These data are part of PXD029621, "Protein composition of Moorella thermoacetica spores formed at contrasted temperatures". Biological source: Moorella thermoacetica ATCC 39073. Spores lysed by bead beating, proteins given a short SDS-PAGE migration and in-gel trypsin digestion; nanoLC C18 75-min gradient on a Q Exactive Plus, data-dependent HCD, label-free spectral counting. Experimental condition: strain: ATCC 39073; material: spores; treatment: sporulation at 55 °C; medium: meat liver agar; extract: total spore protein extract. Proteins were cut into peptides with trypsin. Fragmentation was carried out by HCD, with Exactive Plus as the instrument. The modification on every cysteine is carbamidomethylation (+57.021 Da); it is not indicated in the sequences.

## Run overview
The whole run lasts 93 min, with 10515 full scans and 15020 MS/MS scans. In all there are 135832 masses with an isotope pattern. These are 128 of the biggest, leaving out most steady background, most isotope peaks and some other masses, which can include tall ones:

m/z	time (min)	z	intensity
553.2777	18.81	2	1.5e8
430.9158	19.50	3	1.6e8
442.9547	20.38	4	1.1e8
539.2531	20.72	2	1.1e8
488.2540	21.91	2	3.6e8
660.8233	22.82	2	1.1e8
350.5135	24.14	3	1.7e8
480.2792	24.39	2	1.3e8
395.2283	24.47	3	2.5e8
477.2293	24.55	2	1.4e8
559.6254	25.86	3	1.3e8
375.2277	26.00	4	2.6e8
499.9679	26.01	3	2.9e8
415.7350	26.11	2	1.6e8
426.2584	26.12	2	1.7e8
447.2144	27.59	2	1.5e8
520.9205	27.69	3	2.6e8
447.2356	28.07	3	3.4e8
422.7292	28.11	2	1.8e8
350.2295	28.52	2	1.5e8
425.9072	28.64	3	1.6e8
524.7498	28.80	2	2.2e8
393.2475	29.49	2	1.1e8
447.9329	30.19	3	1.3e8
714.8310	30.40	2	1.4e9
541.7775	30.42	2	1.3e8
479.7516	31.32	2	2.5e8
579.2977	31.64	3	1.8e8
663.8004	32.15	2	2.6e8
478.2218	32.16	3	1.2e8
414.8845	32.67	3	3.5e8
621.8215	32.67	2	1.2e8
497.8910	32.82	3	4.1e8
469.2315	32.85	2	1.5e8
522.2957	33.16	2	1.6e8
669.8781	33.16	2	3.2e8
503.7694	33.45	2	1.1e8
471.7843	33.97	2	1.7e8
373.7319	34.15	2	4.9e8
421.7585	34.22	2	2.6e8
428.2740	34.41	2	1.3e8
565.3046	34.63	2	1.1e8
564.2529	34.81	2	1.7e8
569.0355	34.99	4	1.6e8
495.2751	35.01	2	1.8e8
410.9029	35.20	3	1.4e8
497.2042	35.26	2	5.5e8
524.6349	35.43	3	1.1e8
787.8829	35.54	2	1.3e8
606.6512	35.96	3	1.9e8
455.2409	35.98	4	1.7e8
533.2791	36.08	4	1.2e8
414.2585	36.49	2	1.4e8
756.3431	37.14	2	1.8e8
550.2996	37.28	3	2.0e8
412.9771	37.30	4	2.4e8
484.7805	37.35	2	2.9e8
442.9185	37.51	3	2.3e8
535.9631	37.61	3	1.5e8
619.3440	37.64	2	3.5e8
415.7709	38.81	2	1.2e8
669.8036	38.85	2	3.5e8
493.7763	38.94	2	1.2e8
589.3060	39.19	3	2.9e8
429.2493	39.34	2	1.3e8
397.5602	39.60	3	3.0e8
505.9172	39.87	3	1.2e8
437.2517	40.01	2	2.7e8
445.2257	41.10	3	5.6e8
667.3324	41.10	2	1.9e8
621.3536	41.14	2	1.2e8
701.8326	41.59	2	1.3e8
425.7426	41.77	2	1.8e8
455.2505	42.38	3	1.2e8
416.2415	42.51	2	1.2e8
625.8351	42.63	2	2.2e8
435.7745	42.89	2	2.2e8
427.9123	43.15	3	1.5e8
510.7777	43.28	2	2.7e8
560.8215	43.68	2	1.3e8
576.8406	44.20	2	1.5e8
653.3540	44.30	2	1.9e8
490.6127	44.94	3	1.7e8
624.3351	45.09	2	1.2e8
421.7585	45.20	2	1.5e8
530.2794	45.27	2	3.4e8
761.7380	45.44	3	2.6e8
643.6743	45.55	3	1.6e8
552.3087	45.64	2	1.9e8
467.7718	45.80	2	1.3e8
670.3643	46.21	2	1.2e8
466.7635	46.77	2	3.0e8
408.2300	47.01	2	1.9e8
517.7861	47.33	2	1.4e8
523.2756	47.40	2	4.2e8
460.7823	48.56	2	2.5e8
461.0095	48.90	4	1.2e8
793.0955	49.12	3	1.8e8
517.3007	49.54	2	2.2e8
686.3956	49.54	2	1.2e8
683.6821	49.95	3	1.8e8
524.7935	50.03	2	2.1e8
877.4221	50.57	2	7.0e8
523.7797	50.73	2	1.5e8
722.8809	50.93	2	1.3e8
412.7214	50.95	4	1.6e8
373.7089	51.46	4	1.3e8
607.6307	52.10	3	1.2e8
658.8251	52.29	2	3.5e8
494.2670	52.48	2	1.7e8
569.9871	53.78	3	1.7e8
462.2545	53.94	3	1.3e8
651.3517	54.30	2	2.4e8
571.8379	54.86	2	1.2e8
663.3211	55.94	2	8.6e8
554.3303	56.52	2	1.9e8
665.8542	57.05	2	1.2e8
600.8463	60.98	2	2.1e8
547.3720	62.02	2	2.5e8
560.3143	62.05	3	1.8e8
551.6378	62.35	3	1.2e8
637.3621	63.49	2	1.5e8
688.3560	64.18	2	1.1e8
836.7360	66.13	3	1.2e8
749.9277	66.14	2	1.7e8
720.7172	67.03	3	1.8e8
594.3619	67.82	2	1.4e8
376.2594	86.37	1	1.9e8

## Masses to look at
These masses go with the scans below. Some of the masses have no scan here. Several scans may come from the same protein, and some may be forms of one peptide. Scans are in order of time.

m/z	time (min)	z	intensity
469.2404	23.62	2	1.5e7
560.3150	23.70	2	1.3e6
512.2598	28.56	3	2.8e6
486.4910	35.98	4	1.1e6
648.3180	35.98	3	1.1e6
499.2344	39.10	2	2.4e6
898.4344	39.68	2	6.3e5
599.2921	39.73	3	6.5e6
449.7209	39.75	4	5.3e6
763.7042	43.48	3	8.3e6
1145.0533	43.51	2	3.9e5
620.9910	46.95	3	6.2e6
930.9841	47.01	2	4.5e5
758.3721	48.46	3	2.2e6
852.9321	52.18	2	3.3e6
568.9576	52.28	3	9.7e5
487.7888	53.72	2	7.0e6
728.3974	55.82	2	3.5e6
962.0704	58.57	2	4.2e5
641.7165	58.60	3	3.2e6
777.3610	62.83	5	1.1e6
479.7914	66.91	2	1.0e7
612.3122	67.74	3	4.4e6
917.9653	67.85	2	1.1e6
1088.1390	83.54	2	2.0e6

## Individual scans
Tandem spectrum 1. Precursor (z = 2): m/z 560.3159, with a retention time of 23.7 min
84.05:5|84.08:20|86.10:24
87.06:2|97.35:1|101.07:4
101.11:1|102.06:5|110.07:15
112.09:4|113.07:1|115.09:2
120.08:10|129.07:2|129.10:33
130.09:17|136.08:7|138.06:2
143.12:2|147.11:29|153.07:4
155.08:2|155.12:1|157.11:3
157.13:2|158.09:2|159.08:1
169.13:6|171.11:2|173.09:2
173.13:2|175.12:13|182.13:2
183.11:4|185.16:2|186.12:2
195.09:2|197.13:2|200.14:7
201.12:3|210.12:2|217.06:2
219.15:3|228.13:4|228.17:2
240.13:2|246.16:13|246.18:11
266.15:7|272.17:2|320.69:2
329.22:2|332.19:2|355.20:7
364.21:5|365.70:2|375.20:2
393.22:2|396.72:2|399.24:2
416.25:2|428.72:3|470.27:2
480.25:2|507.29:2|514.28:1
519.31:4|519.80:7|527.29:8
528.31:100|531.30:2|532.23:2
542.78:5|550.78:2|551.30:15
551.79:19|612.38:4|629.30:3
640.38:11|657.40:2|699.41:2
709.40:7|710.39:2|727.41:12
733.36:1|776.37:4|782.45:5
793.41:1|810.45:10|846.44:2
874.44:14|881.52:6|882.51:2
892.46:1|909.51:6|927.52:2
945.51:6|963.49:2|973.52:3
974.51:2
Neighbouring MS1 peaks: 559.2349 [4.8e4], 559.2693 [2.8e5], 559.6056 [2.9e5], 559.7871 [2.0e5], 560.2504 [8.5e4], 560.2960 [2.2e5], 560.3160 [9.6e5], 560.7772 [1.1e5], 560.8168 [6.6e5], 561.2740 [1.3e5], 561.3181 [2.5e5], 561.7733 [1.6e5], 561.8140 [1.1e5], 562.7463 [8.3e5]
Annotation:
84.05	immonium E-H2O
84.08	immonium K-NH3
86.10	immonium L/I
101.11	immonium K
102.06	immonium E
112.09	immonium R-NH3
129.10	y1-H2O
130.09	y1-NH3
147.11	y1
228.17	y2-H2O
246.18	y2
320.69	b6++
329.22	y3-CH4SO
355.20	b7-H2O++
364.21	b7++
393.22	y3
399.24	b3
416.25	y4-CH4SO
428.72	b8-H2O++
470.27	b4
480.25	y4
527.29	b5
528.31	prec-CH4SO++
612.38	a6
640.38	b6
657.40	y7-CH4SO
699.41	a7
709.40	b7-H2O
727.41	b7
810.45	b8-CH4SO
874.44	b8
909.51	b9-CH4SO
945.51	y9-H2O
973.52	b9
Best candidate: RLEAGISM[+15.9949]VK (very high)
From: 5-methylthioadenosine/S-adenosylhomocysteine deaminase (mtaD, Q2RJW1)

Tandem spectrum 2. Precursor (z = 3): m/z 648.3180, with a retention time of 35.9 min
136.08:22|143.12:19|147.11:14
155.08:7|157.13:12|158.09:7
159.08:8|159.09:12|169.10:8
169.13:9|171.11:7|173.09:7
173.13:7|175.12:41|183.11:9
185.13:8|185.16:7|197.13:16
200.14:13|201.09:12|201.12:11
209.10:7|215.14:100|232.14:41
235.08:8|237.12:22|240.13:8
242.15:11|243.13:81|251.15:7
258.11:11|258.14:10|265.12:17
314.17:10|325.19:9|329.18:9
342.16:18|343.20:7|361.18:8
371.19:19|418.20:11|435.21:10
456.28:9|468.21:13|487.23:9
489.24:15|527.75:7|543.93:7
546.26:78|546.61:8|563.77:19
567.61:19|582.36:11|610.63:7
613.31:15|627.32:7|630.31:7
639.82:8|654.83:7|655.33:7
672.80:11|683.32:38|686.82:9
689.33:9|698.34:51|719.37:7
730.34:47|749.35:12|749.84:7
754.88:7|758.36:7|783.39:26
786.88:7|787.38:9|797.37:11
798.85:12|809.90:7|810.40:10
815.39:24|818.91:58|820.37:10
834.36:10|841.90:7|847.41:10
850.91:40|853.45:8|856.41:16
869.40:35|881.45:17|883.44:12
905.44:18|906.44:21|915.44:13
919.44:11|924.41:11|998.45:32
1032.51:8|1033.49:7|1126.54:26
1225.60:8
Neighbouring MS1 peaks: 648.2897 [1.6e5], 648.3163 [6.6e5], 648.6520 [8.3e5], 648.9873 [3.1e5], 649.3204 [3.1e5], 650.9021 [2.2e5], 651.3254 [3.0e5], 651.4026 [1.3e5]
Annotation:
143.12	int GI-CO
158.09	y1-NH3
159.09	immonium W
171.11	int GI
173.09	int EA-CO
173.13	int IS-CO
175.12	y1
183.11	int IS-H2O
201.09	int EA
201.12	int IS
215.14	a2
232.14	y2
235.08	int SM[+15.9949]
240.13	int KE-H2O
242.15	int AGI
243.13	b2
258.11	int EAG
258.14	int KE
265.12	y6-NH3++
314.17	b3
329.18	int AGIS
342.16	y7++
343.20	a4
361.18	y3
371.19	b4
418.20	y4
435.21	y8++
489.24	y5
543.93	y15+++
546.26	y6
563.77	y10++
567.61	y16+++
610.63	y17+++
613.31	y11++
654.83	y12-CH4SO++
655.33	y12-CH4SO++ M+1
683.32	y7
686.82	y12++
698.34	y13-CH4SO++
730.34	y13++
783.39	y15-CH4SO++
786.88	y14++
787.38	y14++ M+1
815.39	y15++
818.91	y16-CH4SO++
841.90	y16-H2O++
847.41	b16-H2O++
850.91	y16++
856.41	b16++
869.40	y8
883.44	y17-CH4SO++
906.44	y17-H2O++
915.44	y17++
998.45	y9
1126.54	y10
1225.60	y11
Best candidate: LEAGISM[+15.9949]VKEWHGAGEGR (very high)
From: 5-methylthioadenosine/S-adenosylhomocysteine deaminase (mtaD, Q2RJW1)

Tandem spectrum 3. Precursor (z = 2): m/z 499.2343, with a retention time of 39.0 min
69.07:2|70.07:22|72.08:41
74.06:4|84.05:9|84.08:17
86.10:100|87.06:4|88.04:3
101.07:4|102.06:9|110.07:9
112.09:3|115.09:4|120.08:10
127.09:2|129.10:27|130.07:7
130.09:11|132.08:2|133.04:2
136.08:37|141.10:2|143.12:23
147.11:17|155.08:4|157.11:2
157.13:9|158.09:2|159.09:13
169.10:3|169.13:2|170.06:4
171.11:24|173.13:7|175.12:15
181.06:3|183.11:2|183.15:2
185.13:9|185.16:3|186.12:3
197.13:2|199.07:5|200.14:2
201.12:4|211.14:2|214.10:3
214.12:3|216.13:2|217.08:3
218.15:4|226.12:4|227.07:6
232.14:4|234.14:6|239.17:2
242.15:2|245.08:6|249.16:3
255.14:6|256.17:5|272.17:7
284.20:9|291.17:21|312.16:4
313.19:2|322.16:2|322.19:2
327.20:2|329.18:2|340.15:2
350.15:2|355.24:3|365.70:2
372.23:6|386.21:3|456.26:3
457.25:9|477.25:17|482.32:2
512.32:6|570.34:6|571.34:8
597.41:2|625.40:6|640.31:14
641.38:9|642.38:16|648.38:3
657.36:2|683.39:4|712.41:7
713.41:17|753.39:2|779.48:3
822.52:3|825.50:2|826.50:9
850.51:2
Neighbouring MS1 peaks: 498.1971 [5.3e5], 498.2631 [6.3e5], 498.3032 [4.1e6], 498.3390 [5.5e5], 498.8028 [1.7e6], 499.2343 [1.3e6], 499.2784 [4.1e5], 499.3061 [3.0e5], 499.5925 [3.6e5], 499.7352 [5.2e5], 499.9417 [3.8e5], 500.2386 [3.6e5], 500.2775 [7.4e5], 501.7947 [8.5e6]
Annotation:
84.05	immonium E-H2O
84.08	immonium K-NH3
86.10	immonium L/I
88.04	immonium D
102.06	a1
129.10	y1-H2O
130.09	y1-NH3
136.08	immonium Y
147.11	y1
159.09	immonium W
216.13	y2-H2O
217.08	a2
227.07	b2-H2O
234.14	y2
245.08	b2
291.17	y3
340.15	b3-H2O
477.25	y4
640.31	y5
753.39	y6
Best candidate: EDIYWGSK (very high)
From: 5-methylthioadenosine/S-adenosylhomocysteine deaminase (mtaD, Q2RJW1)
Likely co-fragmented peptide: AVLAAIANPR (2+, m/z 498.30): b2 171.11, y1 175.12, y2 272.17, b3 284.20, b4 355.24, y3 386.21, y4 457.25, y5 570.34, y7 712.41, y8 825.50

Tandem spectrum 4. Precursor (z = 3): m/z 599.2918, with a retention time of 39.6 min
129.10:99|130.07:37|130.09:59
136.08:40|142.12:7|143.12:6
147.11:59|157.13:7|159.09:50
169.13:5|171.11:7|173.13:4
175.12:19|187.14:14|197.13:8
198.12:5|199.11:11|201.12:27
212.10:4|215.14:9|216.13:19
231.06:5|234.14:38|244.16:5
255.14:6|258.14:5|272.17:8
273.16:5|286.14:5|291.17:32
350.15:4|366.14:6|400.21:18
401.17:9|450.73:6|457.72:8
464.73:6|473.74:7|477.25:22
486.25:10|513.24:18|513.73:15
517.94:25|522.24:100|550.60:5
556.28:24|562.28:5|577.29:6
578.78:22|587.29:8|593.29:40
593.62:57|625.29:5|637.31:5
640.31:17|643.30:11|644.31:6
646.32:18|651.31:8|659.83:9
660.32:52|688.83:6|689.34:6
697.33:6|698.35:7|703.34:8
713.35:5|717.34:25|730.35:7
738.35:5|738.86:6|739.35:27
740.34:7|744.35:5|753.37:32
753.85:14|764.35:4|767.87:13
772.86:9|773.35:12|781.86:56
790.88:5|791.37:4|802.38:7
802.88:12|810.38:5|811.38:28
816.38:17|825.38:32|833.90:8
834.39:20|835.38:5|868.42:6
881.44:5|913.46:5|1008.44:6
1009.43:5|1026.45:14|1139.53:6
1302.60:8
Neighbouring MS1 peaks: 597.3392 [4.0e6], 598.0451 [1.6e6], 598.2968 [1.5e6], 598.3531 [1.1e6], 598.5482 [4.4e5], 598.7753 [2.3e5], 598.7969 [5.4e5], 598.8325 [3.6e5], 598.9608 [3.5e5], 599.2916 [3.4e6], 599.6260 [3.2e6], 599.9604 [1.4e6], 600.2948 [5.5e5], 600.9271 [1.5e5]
Relative to scan 3, the neutral mass is about 798.40 Da heavier. Recurring here: scan 3's y1, y2, y3, y4 and y5.
Annotation:
129.10	y1-H2O
130.09	y1-NH3
136.08	immonium Y
147.11	y1
159.09	immonium W
216.13	y2-H2O
234.14	y2
273.16	y3-H2O
291.17	y3
350.15	int YW
400.21	b6++
401.17	b3
464.73	b7++
477.25	y4
513.24	b8-H2O++
513.73	b8-NH3++
517.94	y12+++
522.24	b8++
556.28	y13+++
577.29	y9++
578.78	b9++
593.29	prec-H2O+++
593.62	prec-NH3+++
625.29	b5-H2O
640.31	y5
643.30	b5
651.31	b10-H2O++
660.32	b10++
689.34	y11-H2O++
698.35	y11++
744.35	b11-H2O++
772.86	b12-H2O++
773.35	b12-NH3++
781.86	b12++
816.38	b13-H2O++
825.38	b13++
868.42	y7
1026.45	b8-NH3
1139.53	b9-NH3
1302.60	b10-NH3
Best candidate: EDRLEREDIYWGSK (very high)
From: 5-methylthioadenosine/S-adenosylhomocysteine deaminase (mtaD, Q2RJW1)

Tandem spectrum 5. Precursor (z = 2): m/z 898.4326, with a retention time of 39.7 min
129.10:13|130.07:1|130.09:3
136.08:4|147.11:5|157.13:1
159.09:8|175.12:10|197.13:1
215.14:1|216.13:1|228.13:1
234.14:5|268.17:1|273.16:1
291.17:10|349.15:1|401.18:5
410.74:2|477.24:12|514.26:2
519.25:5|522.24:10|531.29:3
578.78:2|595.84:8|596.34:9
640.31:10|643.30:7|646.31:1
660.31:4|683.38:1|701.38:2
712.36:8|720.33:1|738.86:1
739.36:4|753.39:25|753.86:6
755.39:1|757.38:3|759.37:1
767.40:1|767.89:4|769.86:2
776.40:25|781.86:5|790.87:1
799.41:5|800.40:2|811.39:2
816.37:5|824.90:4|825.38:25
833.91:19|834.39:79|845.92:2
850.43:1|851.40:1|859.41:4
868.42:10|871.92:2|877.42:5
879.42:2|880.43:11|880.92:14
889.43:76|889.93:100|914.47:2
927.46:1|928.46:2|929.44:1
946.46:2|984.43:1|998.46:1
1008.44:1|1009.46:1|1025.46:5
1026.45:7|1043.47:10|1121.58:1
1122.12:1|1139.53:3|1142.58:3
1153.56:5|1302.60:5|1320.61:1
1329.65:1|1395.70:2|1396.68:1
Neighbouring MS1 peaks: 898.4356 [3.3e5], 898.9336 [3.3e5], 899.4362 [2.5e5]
The same neutral mass as scan 4, in a different charge state and at about the same time. Shared peaks include scan 4's b12++, b13++, y1, y2, y3, y4, y5 and y7.
Annotation:
129.10	y1-H2O
130.09	y1-NH3
136.08	immonium Y
147.11	y1
159.09	immonium W
216.13	y2-H2O
234.14	y2
273.16	y3-H2O
291.17	y3
401.18	b3
477.24	y4
514.26	b4
522.24	b8++
578.78	b9++
640.31	y5
643.30	b5
660.31	b10++
753.39	y6
767.40	y12-H2O++
767.89	y12-NH3++
776.40	y12++
781.86	b12++
799.41	b6
816.37	b13-H2O++
824.90	y13-H2O++
825.38	b13++
833.91	y13++
851.40	y7-NH3
868.42	y7
889.43	prec-H2O++
889.93	prec-NH3++
1025.46	b8-H2O
1026.45	b8-NH3
1043.47	b8
1139.53	b9-NH3
1153.56	y9
1302.60	b10-NH3
1395.70	y11
Best candidate: EDRLEREDIYWGSK (very high)
From: 5-methylthioadenosine/S-adenosylhomocysteine deaminase (mtaD, Q2RJW1)

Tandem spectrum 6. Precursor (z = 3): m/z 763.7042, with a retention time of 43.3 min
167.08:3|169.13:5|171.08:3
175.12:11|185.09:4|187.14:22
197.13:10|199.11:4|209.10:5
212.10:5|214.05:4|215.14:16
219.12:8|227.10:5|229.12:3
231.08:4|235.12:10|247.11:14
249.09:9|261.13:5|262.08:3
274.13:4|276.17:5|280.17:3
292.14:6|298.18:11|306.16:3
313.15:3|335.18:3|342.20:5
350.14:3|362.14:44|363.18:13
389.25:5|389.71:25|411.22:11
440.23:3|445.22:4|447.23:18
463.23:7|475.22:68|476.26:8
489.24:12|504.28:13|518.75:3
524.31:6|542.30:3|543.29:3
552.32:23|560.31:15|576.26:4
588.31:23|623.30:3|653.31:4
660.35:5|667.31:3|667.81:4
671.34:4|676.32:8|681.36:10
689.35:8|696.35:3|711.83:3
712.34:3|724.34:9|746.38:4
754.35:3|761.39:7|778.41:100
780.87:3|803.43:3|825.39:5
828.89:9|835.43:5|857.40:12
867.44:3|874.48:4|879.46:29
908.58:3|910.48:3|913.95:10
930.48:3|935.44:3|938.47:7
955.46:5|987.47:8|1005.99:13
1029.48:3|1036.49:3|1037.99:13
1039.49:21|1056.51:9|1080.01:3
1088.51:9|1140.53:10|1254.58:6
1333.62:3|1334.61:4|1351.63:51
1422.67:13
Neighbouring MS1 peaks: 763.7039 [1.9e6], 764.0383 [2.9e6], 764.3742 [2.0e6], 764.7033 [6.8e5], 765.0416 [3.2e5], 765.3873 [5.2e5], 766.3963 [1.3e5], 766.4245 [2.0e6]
Annotation:
175.12	y1
187.14	a2
197.13	b2-H2O
199.11	int TP
209.10	int HA
212.10	int PN
215.14	b2
227.10	int PE
231.08	int TM[+15.9949]-H2O
235.12	int PH
249.09	int TM[+15.9949]
261.13	int M[+15.9949]L
262.08	int TC
276.17	y2
292.14	int GPH
298.18	b3-H2O
306.16	int PHA
313.15	int PNT
350.14	int TTM[+15.9949]
363.18	int GPHA
389.25	y3
389.71	y6++
440.23	y7++
463.23	b4
552.32	y4
667.31	y11-H2O++
667.81	y11-NH3++
676.32	y11++
681.36	y5
711.83	y12++
712.34	y12++ M+1
761.39	y6-NH3
778.41	y6
828.89	y14++
857.40	y15++
867.44	b8
874.48	b9-CH4SO
879.46	y7
910.48	a9
913.95	y16++
938.47	b9
955.46	y17-CH4SO++
987.47	y17++
1005.99	y18-CH4SO++
1029.48	y18-NH3++
1037.99	y18++
1039.49	y8
1056.51	y19-CH4SO++
1080.01	y19-NH3++
1088.51	y19++
1140.53	y9
1254.58	y10
1333.62	y11-H2O
1334.61	y11-NH3
1351.63	y11
1422.67	y12
Best candidate: ITTM[+15.9949]LGPHAPNTCTPEYLTR (very high)
From: 5-methylthioadenosine/S-adenosylhomocysteine deaminase (mtaD, Q2RJW1)

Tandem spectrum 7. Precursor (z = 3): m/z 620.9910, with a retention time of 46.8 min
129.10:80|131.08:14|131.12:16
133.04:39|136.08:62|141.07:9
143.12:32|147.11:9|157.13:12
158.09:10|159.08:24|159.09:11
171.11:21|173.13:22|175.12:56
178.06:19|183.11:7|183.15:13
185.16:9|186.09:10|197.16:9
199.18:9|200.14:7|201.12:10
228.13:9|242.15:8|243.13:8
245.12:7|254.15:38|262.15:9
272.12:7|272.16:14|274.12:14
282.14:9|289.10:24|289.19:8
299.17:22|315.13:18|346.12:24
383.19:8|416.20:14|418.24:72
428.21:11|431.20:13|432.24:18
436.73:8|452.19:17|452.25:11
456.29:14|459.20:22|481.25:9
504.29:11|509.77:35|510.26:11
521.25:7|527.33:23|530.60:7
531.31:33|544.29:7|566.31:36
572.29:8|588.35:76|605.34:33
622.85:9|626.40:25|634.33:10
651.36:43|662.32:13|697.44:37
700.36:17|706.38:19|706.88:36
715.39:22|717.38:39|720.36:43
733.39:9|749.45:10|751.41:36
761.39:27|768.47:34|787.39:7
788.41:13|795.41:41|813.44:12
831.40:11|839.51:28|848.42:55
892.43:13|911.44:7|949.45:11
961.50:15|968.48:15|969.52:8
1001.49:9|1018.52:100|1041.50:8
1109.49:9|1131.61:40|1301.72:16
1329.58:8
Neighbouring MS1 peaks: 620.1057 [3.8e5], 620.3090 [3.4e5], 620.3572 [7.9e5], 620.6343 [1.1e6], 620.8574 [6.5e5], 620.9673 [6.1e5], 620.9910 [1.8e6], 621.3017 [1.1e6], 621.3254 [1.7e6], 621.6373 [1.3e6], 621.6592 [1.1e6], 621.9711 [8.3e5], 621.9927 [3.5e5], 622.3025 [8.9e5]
Annotation:
131.08	a2
133.04	immonium C(cam)
141.07	b2-H2O
158.09	y1-NH3
159.08	b2
175.12	y1
254.15	b3-H2O
272.16	b3
299.17	int QGL
346.12	int CQG
416.20	y7-NH3++
459.20	int LCQG
481.25	y8++
504.29	y4
509.77	y9++
530.60	y14+++
566.31	y10++
605.34	y5
622.85	y11++
651.36	y12++
706.38	y13-H2O++
706.88	y13-NH3++
715.39	y13++
720.36	y6
795.41	y14++
831.40	y7-NH3
848.42	y7
961.50	y8
1001.49	y9-NH3
1018.52	y9
1131.61	y10
1301.72	y12
Best candidate: ASLCQGLIGLQDTSNKR (very high)
From: 5-methylthioadenosine/S-adenosylhomocysteine deaminase (mtaD, Q2RJW1)

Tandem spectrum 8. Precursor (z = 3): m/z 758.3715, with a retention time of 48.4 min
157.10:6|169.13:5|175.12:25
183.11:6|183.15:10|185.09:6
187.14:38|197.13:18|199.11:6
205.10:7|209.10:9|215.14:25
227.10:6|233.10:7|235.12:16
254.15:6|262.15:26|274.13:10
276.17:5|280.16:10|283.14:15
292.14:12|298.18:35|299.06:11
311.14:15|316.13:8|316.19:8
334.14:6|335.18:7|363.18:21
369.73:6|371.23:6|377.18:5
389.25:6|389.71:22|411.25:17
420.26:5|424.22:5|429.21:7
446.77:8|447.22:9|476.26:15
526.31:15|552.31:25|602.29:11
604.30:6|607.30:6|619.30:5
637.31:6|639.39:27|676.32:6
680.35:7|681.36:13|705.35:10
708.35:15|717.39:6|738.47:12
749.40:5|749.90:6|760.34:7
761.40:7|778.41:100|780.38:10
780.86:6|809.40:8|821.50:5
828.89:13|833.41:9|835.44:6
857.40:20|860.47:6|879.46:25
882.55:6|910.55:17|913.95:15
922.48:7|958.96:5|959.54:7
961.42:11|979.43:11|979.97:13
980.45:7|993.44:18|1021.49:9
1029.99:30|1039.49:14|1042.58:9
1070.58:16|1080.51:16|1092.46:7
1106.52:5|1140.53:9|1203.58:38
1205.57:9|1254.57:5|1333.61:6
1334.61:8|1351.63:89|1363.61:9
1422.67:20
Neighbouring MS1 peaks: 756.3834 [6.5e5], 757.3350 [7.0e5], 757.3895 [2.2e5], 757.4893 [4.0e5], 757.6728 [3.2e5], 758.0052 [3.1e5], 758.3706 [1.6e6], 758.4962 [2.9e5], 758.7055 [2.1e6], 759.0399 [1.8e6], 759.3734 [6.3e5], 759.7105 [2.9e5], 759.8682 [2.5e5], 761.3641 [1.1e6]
Relative to scan 6, this peptide measures about 16.00 Da lighter. Recurring here: scan 6's y9, y10, y11, y11++, y12, y14++, y15++ and y16++. Moved by the same mass, divided by the ion's charge: that scan's b4 to 447.22, b9 to 922.48, y18++ to 1029.99, y19++ to 1080.51.
Annotation:
175.12	y1
187.14	a2
197.13	b2-H2O
199.11	int TP
205.10	int TM-CO
209.10	int HA
215.14	b2
227.10	int PE
233.10	int TM
235.12	int PH
276.17	y2
292.14	int GPH
298.18	b3-H2O
316.13	int TTM-H2O
316.19	b3
334.14	int TTM
363.18	int GPHA
389.25	y3
389.71	y6++
429.21	b4-H2O
447.22	b4
552.31	y4
676.32	y11++
681.36	y5
778.41	y6
828.89	y14++
857.40	y15++
879.46	y7
913.95	y16++
922.48	b9
1029.99	y18++
1039.49	y8
1080.51	y19++
1140.53	y9
1254.57	y10
1333.61	y11-H2O
1334.61	y11-NH3
1351.63	y11
1422.67	y12
Best candidate: ITTMLGPHAPNTCTPEYLTR (very high)
From: 5-methylthioadenosine/S-adenosylhomocysteine deaminase (mtaD, Q2RJW1)

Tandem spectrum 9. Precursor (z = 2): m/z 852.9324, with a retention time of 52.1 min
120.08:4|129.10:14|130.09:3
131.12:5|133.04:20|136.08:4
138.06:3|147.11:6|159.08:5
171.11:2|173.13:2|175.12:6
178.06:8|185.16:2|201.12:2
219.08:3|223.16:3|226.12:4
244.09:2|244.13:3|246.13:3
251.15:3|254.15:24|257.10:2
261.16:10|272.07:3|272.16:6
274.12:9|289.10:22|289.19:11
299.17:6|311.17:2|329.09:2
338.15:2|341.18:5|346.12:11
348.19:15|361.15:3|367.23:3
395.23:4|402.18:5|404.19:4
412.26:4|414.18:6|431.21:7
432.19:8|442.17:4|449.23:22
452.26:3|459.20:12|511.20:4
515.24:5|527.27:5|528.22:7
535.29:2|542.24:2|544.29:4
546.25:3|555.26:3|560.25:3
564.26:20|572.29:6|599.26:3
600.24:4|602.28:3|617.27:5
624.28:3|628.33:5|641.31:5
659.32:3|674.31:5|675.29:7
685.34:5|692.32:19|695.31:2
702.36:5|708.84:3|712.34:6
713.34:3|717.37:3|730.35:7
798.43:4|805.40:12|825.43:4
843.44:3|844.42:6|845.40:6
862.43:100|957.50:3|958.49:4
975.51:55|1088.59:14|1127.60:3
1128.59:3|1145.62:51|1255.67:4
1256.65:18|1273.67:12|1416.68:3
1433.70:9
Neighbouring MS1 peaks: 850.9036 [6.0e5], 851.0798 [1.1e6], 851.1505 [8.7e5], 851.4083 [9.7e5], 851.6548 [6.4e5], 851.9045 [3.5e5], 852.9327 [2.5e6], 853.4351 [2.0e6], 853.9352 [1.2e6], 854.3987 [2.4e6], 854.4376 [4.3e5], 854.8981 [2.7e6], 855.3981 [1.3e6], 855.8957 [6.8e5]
Relative to scan 7, this peptide measures about 156.10 Da lighter. Recurring here: scan 7's b2 and b3. Shifted by that mass: scan 7's y4 to 348.19 (y3 here), y5 to 449.23 (y4 here), y6 to 564.26 (y5 here), y7 to 692.32 (y6 here), y8 to 805.40 (y7 here).
Annotation:
129.10	y1-H2O
130.09	y1-NH3
133.04	immonium C(cam)
147.11	y1
159.08	b2
171.11	int GL
173.13	int SL-CO
201.12	int SL
244.09	int QD
244.13	y2-NH3
246.13	int LC-CO
254.15	b3-H2O
261.16	y2
272.16	b3
274.12	int LC
289.10	int CQ
299.17	int QGL
346.12	int CQG
348.19	y3
361.15	int SLC
402.18	int LCQ
404.19	a4
412.26	int QGLI
414.18	b4-H2O
432.19	b4
449.23	y4
459.20	int LCQG
542.24	b5-H2O
546.25	y5-H2O
560.25	b5
564.26	y5
599.26	b6-H2O
600.24	b6-NH3
617.27	b6
674.31	y6-H2O
675.29	y6-NH3
692.32	y6
702.36	a7
708.84	y13-NH3++
712.34	b7-H2O
730.35	b7
805.40	y7
825.43	b8-H2O
843.44	b8
844.42	prec-NH3++
845.40	y8-NH3
862.43	y8
957.50	y9-H2O
958.49	y9-NH3
975.51	y9
1088.59	y10
1127.60	y11-H2O
1128.59	y11-NH3
1145.62	y11
1255.67	y12-H2O
1273.67	y12
1416.68	y13-NH3
1433.70	y13
Best candidate: ASLCQGLIGLQDTSNK (very high)
From: 5-methylthioadenosine/S-adenosylhomocysteine deaminase (mtaD, Q2RJW1)

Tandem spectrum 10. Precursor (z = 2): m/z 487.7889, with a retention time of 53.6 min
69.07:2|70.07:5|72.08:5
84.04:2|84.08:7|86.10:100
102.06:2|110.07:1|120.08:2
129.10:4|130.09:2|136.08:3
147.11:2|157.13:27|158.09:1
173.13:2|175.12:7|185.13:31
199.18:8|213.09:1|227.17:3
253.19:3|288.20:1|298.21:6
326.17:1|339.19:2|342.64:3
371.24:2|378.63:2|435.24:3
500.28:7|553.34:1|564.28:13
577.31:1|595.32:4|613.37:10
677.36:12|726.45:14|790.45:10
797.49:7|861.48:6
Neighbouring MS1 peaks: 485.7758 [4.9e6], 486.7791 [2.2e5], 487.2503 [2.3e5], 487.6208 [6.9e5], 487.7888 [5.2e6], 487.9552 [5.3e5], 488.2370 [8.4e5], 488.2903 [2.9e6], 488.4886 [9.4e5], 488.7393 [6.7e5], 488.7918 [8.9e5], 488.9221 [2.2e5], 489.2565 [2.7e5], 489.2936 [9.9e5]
Annotation:
84.04	immonium E-H2O
86.10	immonium L/I
102.06	immonium E
157.13	a2
158.09	y1-NH3
175.12	y1
185.13	b2
199.18	int LL-CO
227.17	int LL
288.20	y2
298.21	b3
339.19	y5++
371.24	y3-CH4SO
435.24	y3
500.28	y4-CH4SO
564.28	y4
613.37	y5-CH4SO
677.36	y5
726.45	y6-CH4SO
790.45	y6
797.49	y7-CH4SO
861.48	y7
Best candidate: IALLEM[+15.9949]IR (low) / LALLEM[+15.9949]IR (low)
These differ only by I and L, which have the same mass.
From: 5-methylthioadenosine/S-adenosylhomocysteine deaminase (mtaD, Q2RJW1)

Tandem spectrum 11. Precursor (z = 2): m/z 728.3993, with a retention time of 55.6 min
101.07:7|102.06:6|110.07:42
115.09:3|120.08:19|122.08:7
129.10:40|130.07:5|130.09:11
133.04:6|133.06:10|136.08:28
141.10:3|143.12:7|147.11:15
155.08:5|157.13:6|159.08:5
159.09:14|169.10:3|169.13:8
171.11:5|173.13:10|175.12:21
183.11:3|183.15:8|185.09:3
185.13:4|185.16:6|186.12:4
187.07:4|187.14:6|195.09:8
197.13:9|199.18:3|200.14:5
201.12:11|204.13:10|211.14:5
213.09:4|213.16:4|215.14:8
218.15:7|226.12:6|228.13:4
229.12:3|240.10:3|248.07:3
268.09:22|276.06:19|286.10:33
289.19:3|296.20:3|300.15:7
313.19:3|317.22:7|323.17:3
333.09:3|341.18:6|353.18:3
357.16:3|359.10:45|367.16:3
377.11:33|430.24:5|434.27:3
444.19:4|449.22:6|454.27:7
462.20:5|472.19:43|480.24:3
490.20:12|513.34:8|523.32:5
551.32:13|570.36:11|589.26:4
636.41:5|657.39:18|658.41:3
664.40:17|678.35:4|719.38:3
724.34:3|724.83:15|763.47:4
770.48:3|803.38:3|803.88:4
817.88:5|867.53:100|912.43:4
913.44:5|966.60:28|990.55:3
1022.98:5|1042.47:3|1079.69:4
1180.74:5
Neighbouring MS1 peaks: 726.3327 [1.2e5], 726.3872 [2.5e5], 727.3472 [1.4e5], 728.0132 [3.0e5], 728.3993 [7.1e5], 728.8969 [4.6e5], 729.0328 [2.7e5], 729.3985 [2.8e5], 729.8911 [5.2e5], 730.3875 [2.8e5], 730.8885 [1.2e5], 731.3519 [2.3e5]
Annotation:
129.10	y1-H2O
130.09	y1-NH3
133.04	immonium C(cam)
147.11	y1
186.12	y2-H2O
204.13	y2
248.07	a2
276.06	b2
317.22	y3
341.18	int SGPV
359.10	b3-H2O
377.11	b3
434.27	y9++
462.20	a4
472.19	b4-H2O
490.20	b4
513.34	y5
551.32	int PISGPV
570.36	y6
657.39	y7
770.48	y8
867.53	y9
966.60	y10
1079.69	y11
1180.74	y12
Best candidate: DCTIVPISGPVIGK (very high)
From: 5-methylthioadenosine/S-adenosylhomocysteine deaminase (mtaD, Q2RJW1)

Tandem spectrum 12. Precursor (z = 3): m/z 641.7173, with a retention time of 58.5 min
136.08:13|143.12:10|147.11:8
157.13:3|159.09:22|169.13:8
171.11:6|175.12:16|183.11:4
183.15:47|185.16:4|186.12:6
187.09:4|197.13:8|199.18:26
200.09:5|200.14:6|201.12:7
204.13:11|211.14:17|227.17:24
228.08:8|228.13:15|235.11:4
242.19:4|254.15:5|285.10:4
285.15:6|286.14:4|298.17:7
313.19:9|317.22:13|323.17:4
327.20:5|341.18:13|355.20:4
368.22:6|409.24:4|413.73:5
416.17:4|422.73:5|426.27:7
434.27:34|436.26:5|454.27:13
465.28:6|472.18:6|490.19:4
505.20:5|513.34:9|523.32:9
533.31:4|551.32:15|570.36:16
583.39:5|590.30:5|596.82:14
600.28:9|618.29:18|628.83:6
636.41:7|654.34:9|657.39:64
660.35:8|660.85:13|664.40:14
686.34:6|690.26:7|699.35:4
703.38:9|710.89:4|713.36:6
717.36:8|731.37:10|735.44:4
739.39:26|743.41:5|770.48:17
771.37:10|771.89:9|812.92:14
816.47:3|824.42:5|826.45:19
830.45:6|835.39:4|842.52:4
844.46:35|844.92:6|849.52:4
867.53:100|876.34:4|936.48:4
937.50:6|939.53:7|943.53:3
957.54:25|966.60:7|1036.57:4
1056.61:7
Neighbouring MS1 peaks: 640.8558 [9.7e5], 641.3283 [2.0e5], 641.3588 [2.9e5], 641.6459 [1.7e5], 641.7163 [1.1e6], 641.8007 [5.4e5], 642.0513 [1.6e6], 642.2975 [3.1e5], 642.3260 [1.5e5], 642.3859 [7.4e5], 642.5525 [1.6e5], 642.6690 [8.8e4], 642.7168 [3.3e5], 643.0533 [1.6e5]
Relative to scan 11, this peptide measures about 467.35 Da heavier. Shared peaks include scan 11's y3, y5, y6, y7, y8, y9, y9++ and y10. Shifted by that mass: scan 11's b2 to 743.41 (b6 here), b3 to 844.46 (b7 here), b4 to 957.54 (b8 here).
Annotation:
143.12	int IG-CO
147.11	y1
169.13	int VP-CO
171.11	int IG
183.11	int IS-H2O
183.15	int PI-CO
186.12	y2-H2O
197.13	int VP
199.18	a2
201.12	int IS
204.13	y2
211.14	int PI
227.17	b2
242.19	int IK
254.15	int GPV
298.17	int PIS
317.22	y3
341.18	int SGPV
355.20	int PISG
413.73	b7-H2O++
422.73	b7++
434.27	y9++
490.19	int DCTI
505.20	int KDCT
513.34	y5
551.32	int PISGPV
570.36	y6
583.39	b5
657.39	y7
743.41	b6
770.48	y8
816.47	a7
826.45	b7-H2O
844.46	b7
849.52	y9-H2O
867.53	y9
939.53	b8-H2O
957.54	b8
966.60	y10
1056.61	b9
Best candidate: ILIKDCTIVPISGPVIGK (very high)
From: 5-methylthioadenosine/S-adenosylhomocysteine deaminase (mtaD, Q2RJW1)

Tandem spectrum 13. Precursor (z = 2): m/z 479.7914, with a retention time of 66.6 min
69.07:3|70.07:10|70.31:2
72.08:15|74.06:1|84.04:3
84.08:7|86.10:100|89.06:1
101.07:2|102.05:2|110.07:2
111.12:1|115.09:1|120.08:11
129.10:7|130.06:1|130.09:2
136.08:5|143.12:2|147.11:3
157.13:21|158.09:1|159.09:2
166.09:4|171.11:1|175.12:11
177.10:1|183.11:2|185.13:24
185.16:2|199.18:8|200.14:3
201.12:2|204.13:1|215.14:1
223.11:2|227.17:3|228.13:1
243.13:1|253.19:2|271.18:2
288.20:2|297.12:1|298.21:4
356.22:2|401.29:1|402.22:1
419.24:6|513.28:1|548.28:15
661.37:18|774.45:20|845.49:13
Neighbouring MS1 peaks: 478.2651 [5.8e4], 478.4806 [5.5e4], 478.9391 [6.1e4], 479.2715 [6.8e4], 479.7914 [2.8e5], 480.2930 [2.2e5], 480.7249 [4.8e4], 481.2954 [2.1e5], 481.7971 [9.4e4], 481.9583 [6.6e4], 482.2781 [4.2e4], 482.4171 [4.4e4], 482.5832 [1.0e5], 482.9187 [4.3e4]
Annotation:
84.04	immonium E-H2O
86.10	immonium L/I
102.05	immonium E
157.13	a2
158.09	y1-NH3
175.12	y1
185.13	b2
199.18	int LL-CO
215.14	int LE-CO
227.17	int LL
243.13	int LE
271.18	y2-NH3
288.20	y2
298.21	b3
356.22	int LLE
402.22	y3-NH3
419.24	y3
548.28	y4
661.37	y5
774.45	y6
845.49	y7
Best candidate: IALLEMIR (low) / LALLEMIR (low)
These differ only by I and L, which have the same mass.
From: 5-methylthioadenosine/S-adenosylhomocysteine deaminase (mtaD, Q2RJW1)

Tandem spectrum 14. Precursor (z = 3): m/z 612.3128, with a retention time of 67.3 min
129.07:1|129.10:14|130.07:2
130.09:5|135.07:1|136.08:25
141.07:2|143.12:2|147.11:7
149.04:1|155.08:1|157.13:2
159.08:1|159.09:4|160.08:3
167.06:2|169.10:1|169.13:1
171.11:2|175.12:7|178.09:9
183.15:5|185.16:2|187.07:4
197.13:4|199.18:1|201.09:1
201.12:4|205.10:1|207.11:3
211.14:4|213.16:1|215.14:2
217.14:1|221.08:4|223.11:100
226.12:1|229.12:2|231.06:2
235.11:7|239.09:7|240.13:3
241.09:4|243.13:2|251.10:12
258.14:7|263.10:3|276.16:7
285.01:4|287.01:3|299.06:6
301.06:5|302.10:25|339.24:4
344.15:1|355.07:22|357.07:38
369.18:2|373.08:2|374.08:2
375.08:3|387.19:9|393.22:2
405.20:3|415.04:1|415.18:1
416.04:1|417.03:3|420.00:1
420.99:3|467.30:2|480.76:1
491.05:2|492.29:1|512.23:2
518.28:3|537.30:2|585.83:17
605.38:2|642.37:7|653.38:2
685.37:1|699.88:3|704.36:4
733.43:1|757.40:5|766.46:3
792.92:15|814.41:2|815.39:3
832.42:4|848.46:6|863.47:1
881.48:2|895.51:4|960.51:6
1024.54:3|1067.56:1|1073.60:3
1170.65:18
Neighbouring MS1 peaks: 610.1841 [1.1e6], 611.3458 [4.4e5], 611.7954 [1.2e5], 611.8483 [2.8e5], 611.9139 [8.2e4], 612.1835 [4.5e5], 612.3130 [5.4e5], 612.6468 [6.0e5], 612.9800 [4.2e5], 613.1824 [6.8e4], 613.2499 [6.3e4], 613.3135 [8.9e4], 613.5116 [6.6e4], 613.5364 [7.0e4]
Annotation:
129.10	y1-H2O
130.09	y1-NH3
136.08	immonium Y
147.11	y1
159.08	int AD-CO
159.09	immonium W
183.15	int LP-CO
187.07	int AD
201.12	int DL-CO
207.11	int YA-CO
211.14	int LP
215.14	int LE-CO
223.11	a2
229.12	int DL
231.06	int DD
235.11	int YA
243.13	int LE
251.10	b2
258.14	y2-H2O
276.16	y2
302.10	int ADD
339.24	int PLK
344.15	int DDL
387.19	y3-H2O
405.20	y3
415.18	int ADDL
467.30	int PLKQ
480.76	y7++
518.28	y4
537.30	y8++
585.83	y9++
642.37	y10++
653.38	int PLKQW
699.88	y11++
704.36	y5
757.40	y12++
766.46	int PLKQWL
792.92	y13++
814.41	y6-H2O
815.39	y6-NH3
832.42	y6
960.51	y7
1073.60	y8
1170.65	y9
Best candidate: SYADDLPLKQWLEEK (very high)
From: 5-methylthioadenosine/S-adenosylhomocysteine deaminase (mtaD, Q2RJW1)

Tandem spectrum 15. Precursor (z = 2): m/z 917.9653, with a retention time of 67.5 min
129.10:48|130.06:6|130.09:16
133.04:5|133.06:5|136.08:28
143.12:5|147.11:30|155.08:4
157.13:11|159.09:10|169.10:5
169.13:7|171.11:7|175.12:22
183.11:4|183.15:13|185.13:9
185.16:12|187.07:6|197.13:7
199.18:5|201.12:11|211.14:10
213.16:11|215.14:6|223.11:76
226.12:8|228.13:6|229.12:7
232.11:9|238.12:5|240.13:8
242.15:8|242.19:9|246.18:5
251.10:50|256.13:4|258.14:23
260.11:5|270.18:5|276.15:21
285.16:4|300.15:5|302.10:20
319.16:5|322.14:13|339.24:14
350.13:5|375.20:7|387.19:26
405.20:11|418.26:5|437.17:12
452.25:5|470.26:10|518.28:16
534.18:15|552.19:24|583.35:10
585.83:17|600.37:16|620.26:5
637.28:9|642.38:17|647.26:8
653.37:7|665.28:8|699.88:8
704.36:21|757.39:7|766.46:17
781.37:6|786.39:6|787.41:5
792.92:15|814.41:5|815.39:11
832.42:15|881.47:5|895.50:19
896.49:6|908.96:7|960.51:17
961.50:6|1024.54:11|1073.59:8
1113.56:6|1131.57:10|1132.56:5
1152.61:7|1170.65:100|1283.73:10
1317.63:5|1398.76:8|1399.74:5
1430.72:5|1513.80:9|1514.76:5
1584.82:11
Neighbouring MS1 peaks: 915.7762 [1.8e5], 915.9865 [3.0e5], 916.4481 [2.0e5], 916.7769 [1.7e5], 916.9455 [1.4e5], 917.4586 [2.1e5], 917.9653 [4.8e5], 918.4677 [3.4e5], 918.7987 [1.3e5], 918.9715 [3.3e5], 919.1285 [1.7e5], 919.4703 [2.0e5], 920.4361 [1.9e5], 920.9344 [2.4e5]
The same neutral mass as scan 14, at another charge and at about the same time. The peaks in common include scan 14's y7, y8, y9, y9++, y10++, y11++, y12++ and y13++.
Annotation:
129.10	y1-H2O
130.09	y1-NH3
136.08	immonium Y
147.11	y1
159.09	immonium W
183.15	int LP-CO
187.07	int AD
201.12	int DL-CO
211.14	int LP
223.11	a2
229.12	int DL
242.19	int LK
251.10	b2
258.14	y2-H2O
276.15	y2
302.10	int ADD
322.14	b3
339.24	int PLK
350.13	int YAD
387.19	y3-H2O
405.20	y3
437.17	b4
518.28	y4
534.18	b5-H2O
552.19	b5
585.83	y9++
637.28	a6
642.38	y10++
647.26	b6-H2O
653.37	int PLKQW
665.28	b6
699.88	y11++
704.36	y5
757.39	y12++
766.46	int PLKQWL
792.92	y13++
814.41	y6-H2O
815.39	y6-NH3
832.42	y6
908.96	prec-H2O++
960.51	y7
1073.59	y8
1113.56	b10-H2O
1131.57	b10
1170.65	y9
1283.73	y10
1317.63	b11
1398.76	y11
1430.72	b12
1584.82	y13
Best candidate: SYADDLPLKQWLEEK (very high)
From: 5-methylthioadenosine/S-adenosylhomocysteine deaminase (mtaD, Q2RJW1)

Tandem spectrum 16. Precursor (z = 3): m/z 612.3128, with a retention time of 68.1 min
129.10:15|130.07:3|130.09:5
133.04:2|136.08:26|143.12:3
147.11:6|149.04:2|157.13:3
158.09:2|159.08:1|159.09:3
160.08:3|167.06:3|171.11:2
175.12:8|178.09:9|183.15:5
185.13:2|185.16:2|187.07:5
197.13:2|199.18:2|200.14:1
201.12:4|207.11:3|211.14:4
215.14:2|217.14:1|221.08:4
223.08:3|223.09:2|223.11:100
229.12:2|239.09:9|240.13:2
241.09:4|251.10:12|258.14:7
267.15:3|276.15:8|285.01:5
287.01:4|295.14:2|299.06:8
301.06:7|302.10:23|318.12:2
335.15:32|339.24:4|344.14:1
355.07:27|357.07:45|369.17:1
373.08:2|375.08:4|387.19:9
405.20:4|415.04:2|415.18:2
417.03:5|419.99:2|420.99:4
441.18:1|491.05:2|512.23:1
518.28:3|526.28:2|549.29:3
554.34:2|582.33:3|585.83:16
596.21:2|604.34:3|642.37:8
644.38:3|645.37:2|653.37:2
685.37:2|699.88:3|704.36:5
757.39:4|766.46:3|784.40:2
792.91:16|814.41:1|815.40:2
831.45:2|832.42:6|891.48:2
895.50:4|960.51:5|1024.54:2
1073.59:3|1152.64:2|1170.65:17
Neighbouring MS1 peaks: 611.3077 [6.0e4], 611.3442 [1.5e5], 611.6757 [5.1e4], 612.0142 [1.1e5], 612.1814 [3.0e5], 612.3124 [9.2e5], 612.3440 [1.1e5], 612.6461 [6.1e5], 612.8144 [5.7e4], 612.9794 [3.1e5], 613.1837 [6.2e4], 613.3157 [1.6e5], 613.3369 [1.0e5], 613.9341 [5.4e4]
Same precursor as scan 14. Recurring here: that scan's y7, y8, y9, y9++, y10++, y11++, y12++ and y13++.
Annotation:
129.10	y1-H2O
130.07	y2-NH3++
130.09	y1-NH3
136.08	immonium Y
147.11	y1
159.08	int AD-CO
159.09	immonium W
183.15	int LP-CO
187.07	int AD
201.12	int DL-CO
211.14	int LP
223.11	a2
229.12	int DL
251.10	b2
258.14	y2-H2O
276.15	y2
302.10	int ADD
339.24	int PLK
344.14	int DDL
387.19	y3-H2O
405.20	y3
415.18	int ADDL
518.28	y4
585.83	y9++
642.37	y10++
653.37	int PLKQW
699.88	y11++
704.36	y5
757.39	y12++
766.46	int PLKQWL
784.40	y13-NH3++
792.91	y13++
814.41	y6-H2O
832.42	y6
960.51	y7
1073.59	y8
1152.64	y9-H2O
1170.65	y9
Best candidate: SYADDLPLKQWLEEK (very high)
From: 5-methylthioadenosine/S-adenosylhomocysteine deaminase (mtaD, Q2RJW1)

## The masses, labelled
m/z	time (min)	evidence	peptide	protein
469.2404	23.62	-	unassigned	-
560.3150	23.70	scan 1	RLEAGISM[+15.9949]VK	mtaD
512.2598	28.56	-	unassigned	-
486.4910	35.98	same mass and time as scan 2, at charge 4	LEAGISM[+15.9949]VKEWHGAGEGR	mtaD
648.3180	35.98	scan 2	LEAGISM[+15.9949]VKEWHGAGEGR	mtaD
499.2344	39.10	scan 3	EDIYWGSK	mtaD
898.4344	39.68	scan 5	EDRLEREDIYWGSK	mtaD
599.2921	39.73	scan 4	EDRLEREDIYWGSK	mtaD
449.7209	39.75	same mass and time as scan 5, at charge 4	EDRLEREDIYWGSK	mtaD
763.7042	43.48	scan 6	ITTM[+15.9949]LGPHAPNTCTPEYLTR	mtaD
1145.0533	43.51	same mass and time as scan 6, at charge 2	ITTM[+15.9949]LGPHAPNTCTPEYLTR	mtaD
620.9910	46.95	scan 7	ASLCQGLIGLQDTSNKR	mtaD
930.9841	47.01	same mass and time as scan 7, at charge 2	ASLCQGLIGLQDTSNKR	mtaD
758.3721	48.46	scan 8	ITTMLGPHAPNTCTPEYLTR	mtaD
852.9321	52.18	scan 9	ASLCQGLIGLQDTSNK	mtaD
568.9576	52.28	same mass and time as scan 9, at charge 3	ASLCQGLIGLQDTSNK	mtaD
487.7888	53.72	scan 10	IALLEM[+15.9949]IR (I or L uncertain)	mtaD
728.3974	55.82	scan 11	DCTIVPISGPVIGK	mtaD
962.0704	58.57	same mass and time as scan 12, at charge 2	ILIKDCTIVPISGPVIGK	mtaD
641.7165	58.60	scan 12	ILIKDCTIVPISGPVIGK	mtaD
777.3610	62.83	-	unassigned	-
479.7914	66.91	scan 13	IALLEMIR (I or L uncertain)	mtaD
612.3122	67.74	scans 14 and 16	SYADDLPLKQWLEEK	mtaD
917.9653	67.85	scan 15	SYADDLPLKQWLEEK	mtaD
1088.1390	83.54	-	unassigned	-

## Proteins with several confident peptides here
- Scans 1, 2, 3, 4, 5, 6, 7, 8, 9, 10, 11, 12, 13, 14, 15 and 16: 11 peptides of 5-methylthioadenosine/S-adenosylhomocysteine deaminase (mtaD, Q2RJW1). These scans cover residues 4-21, 75-89, 94-115 and 142-196 of its 428 residues.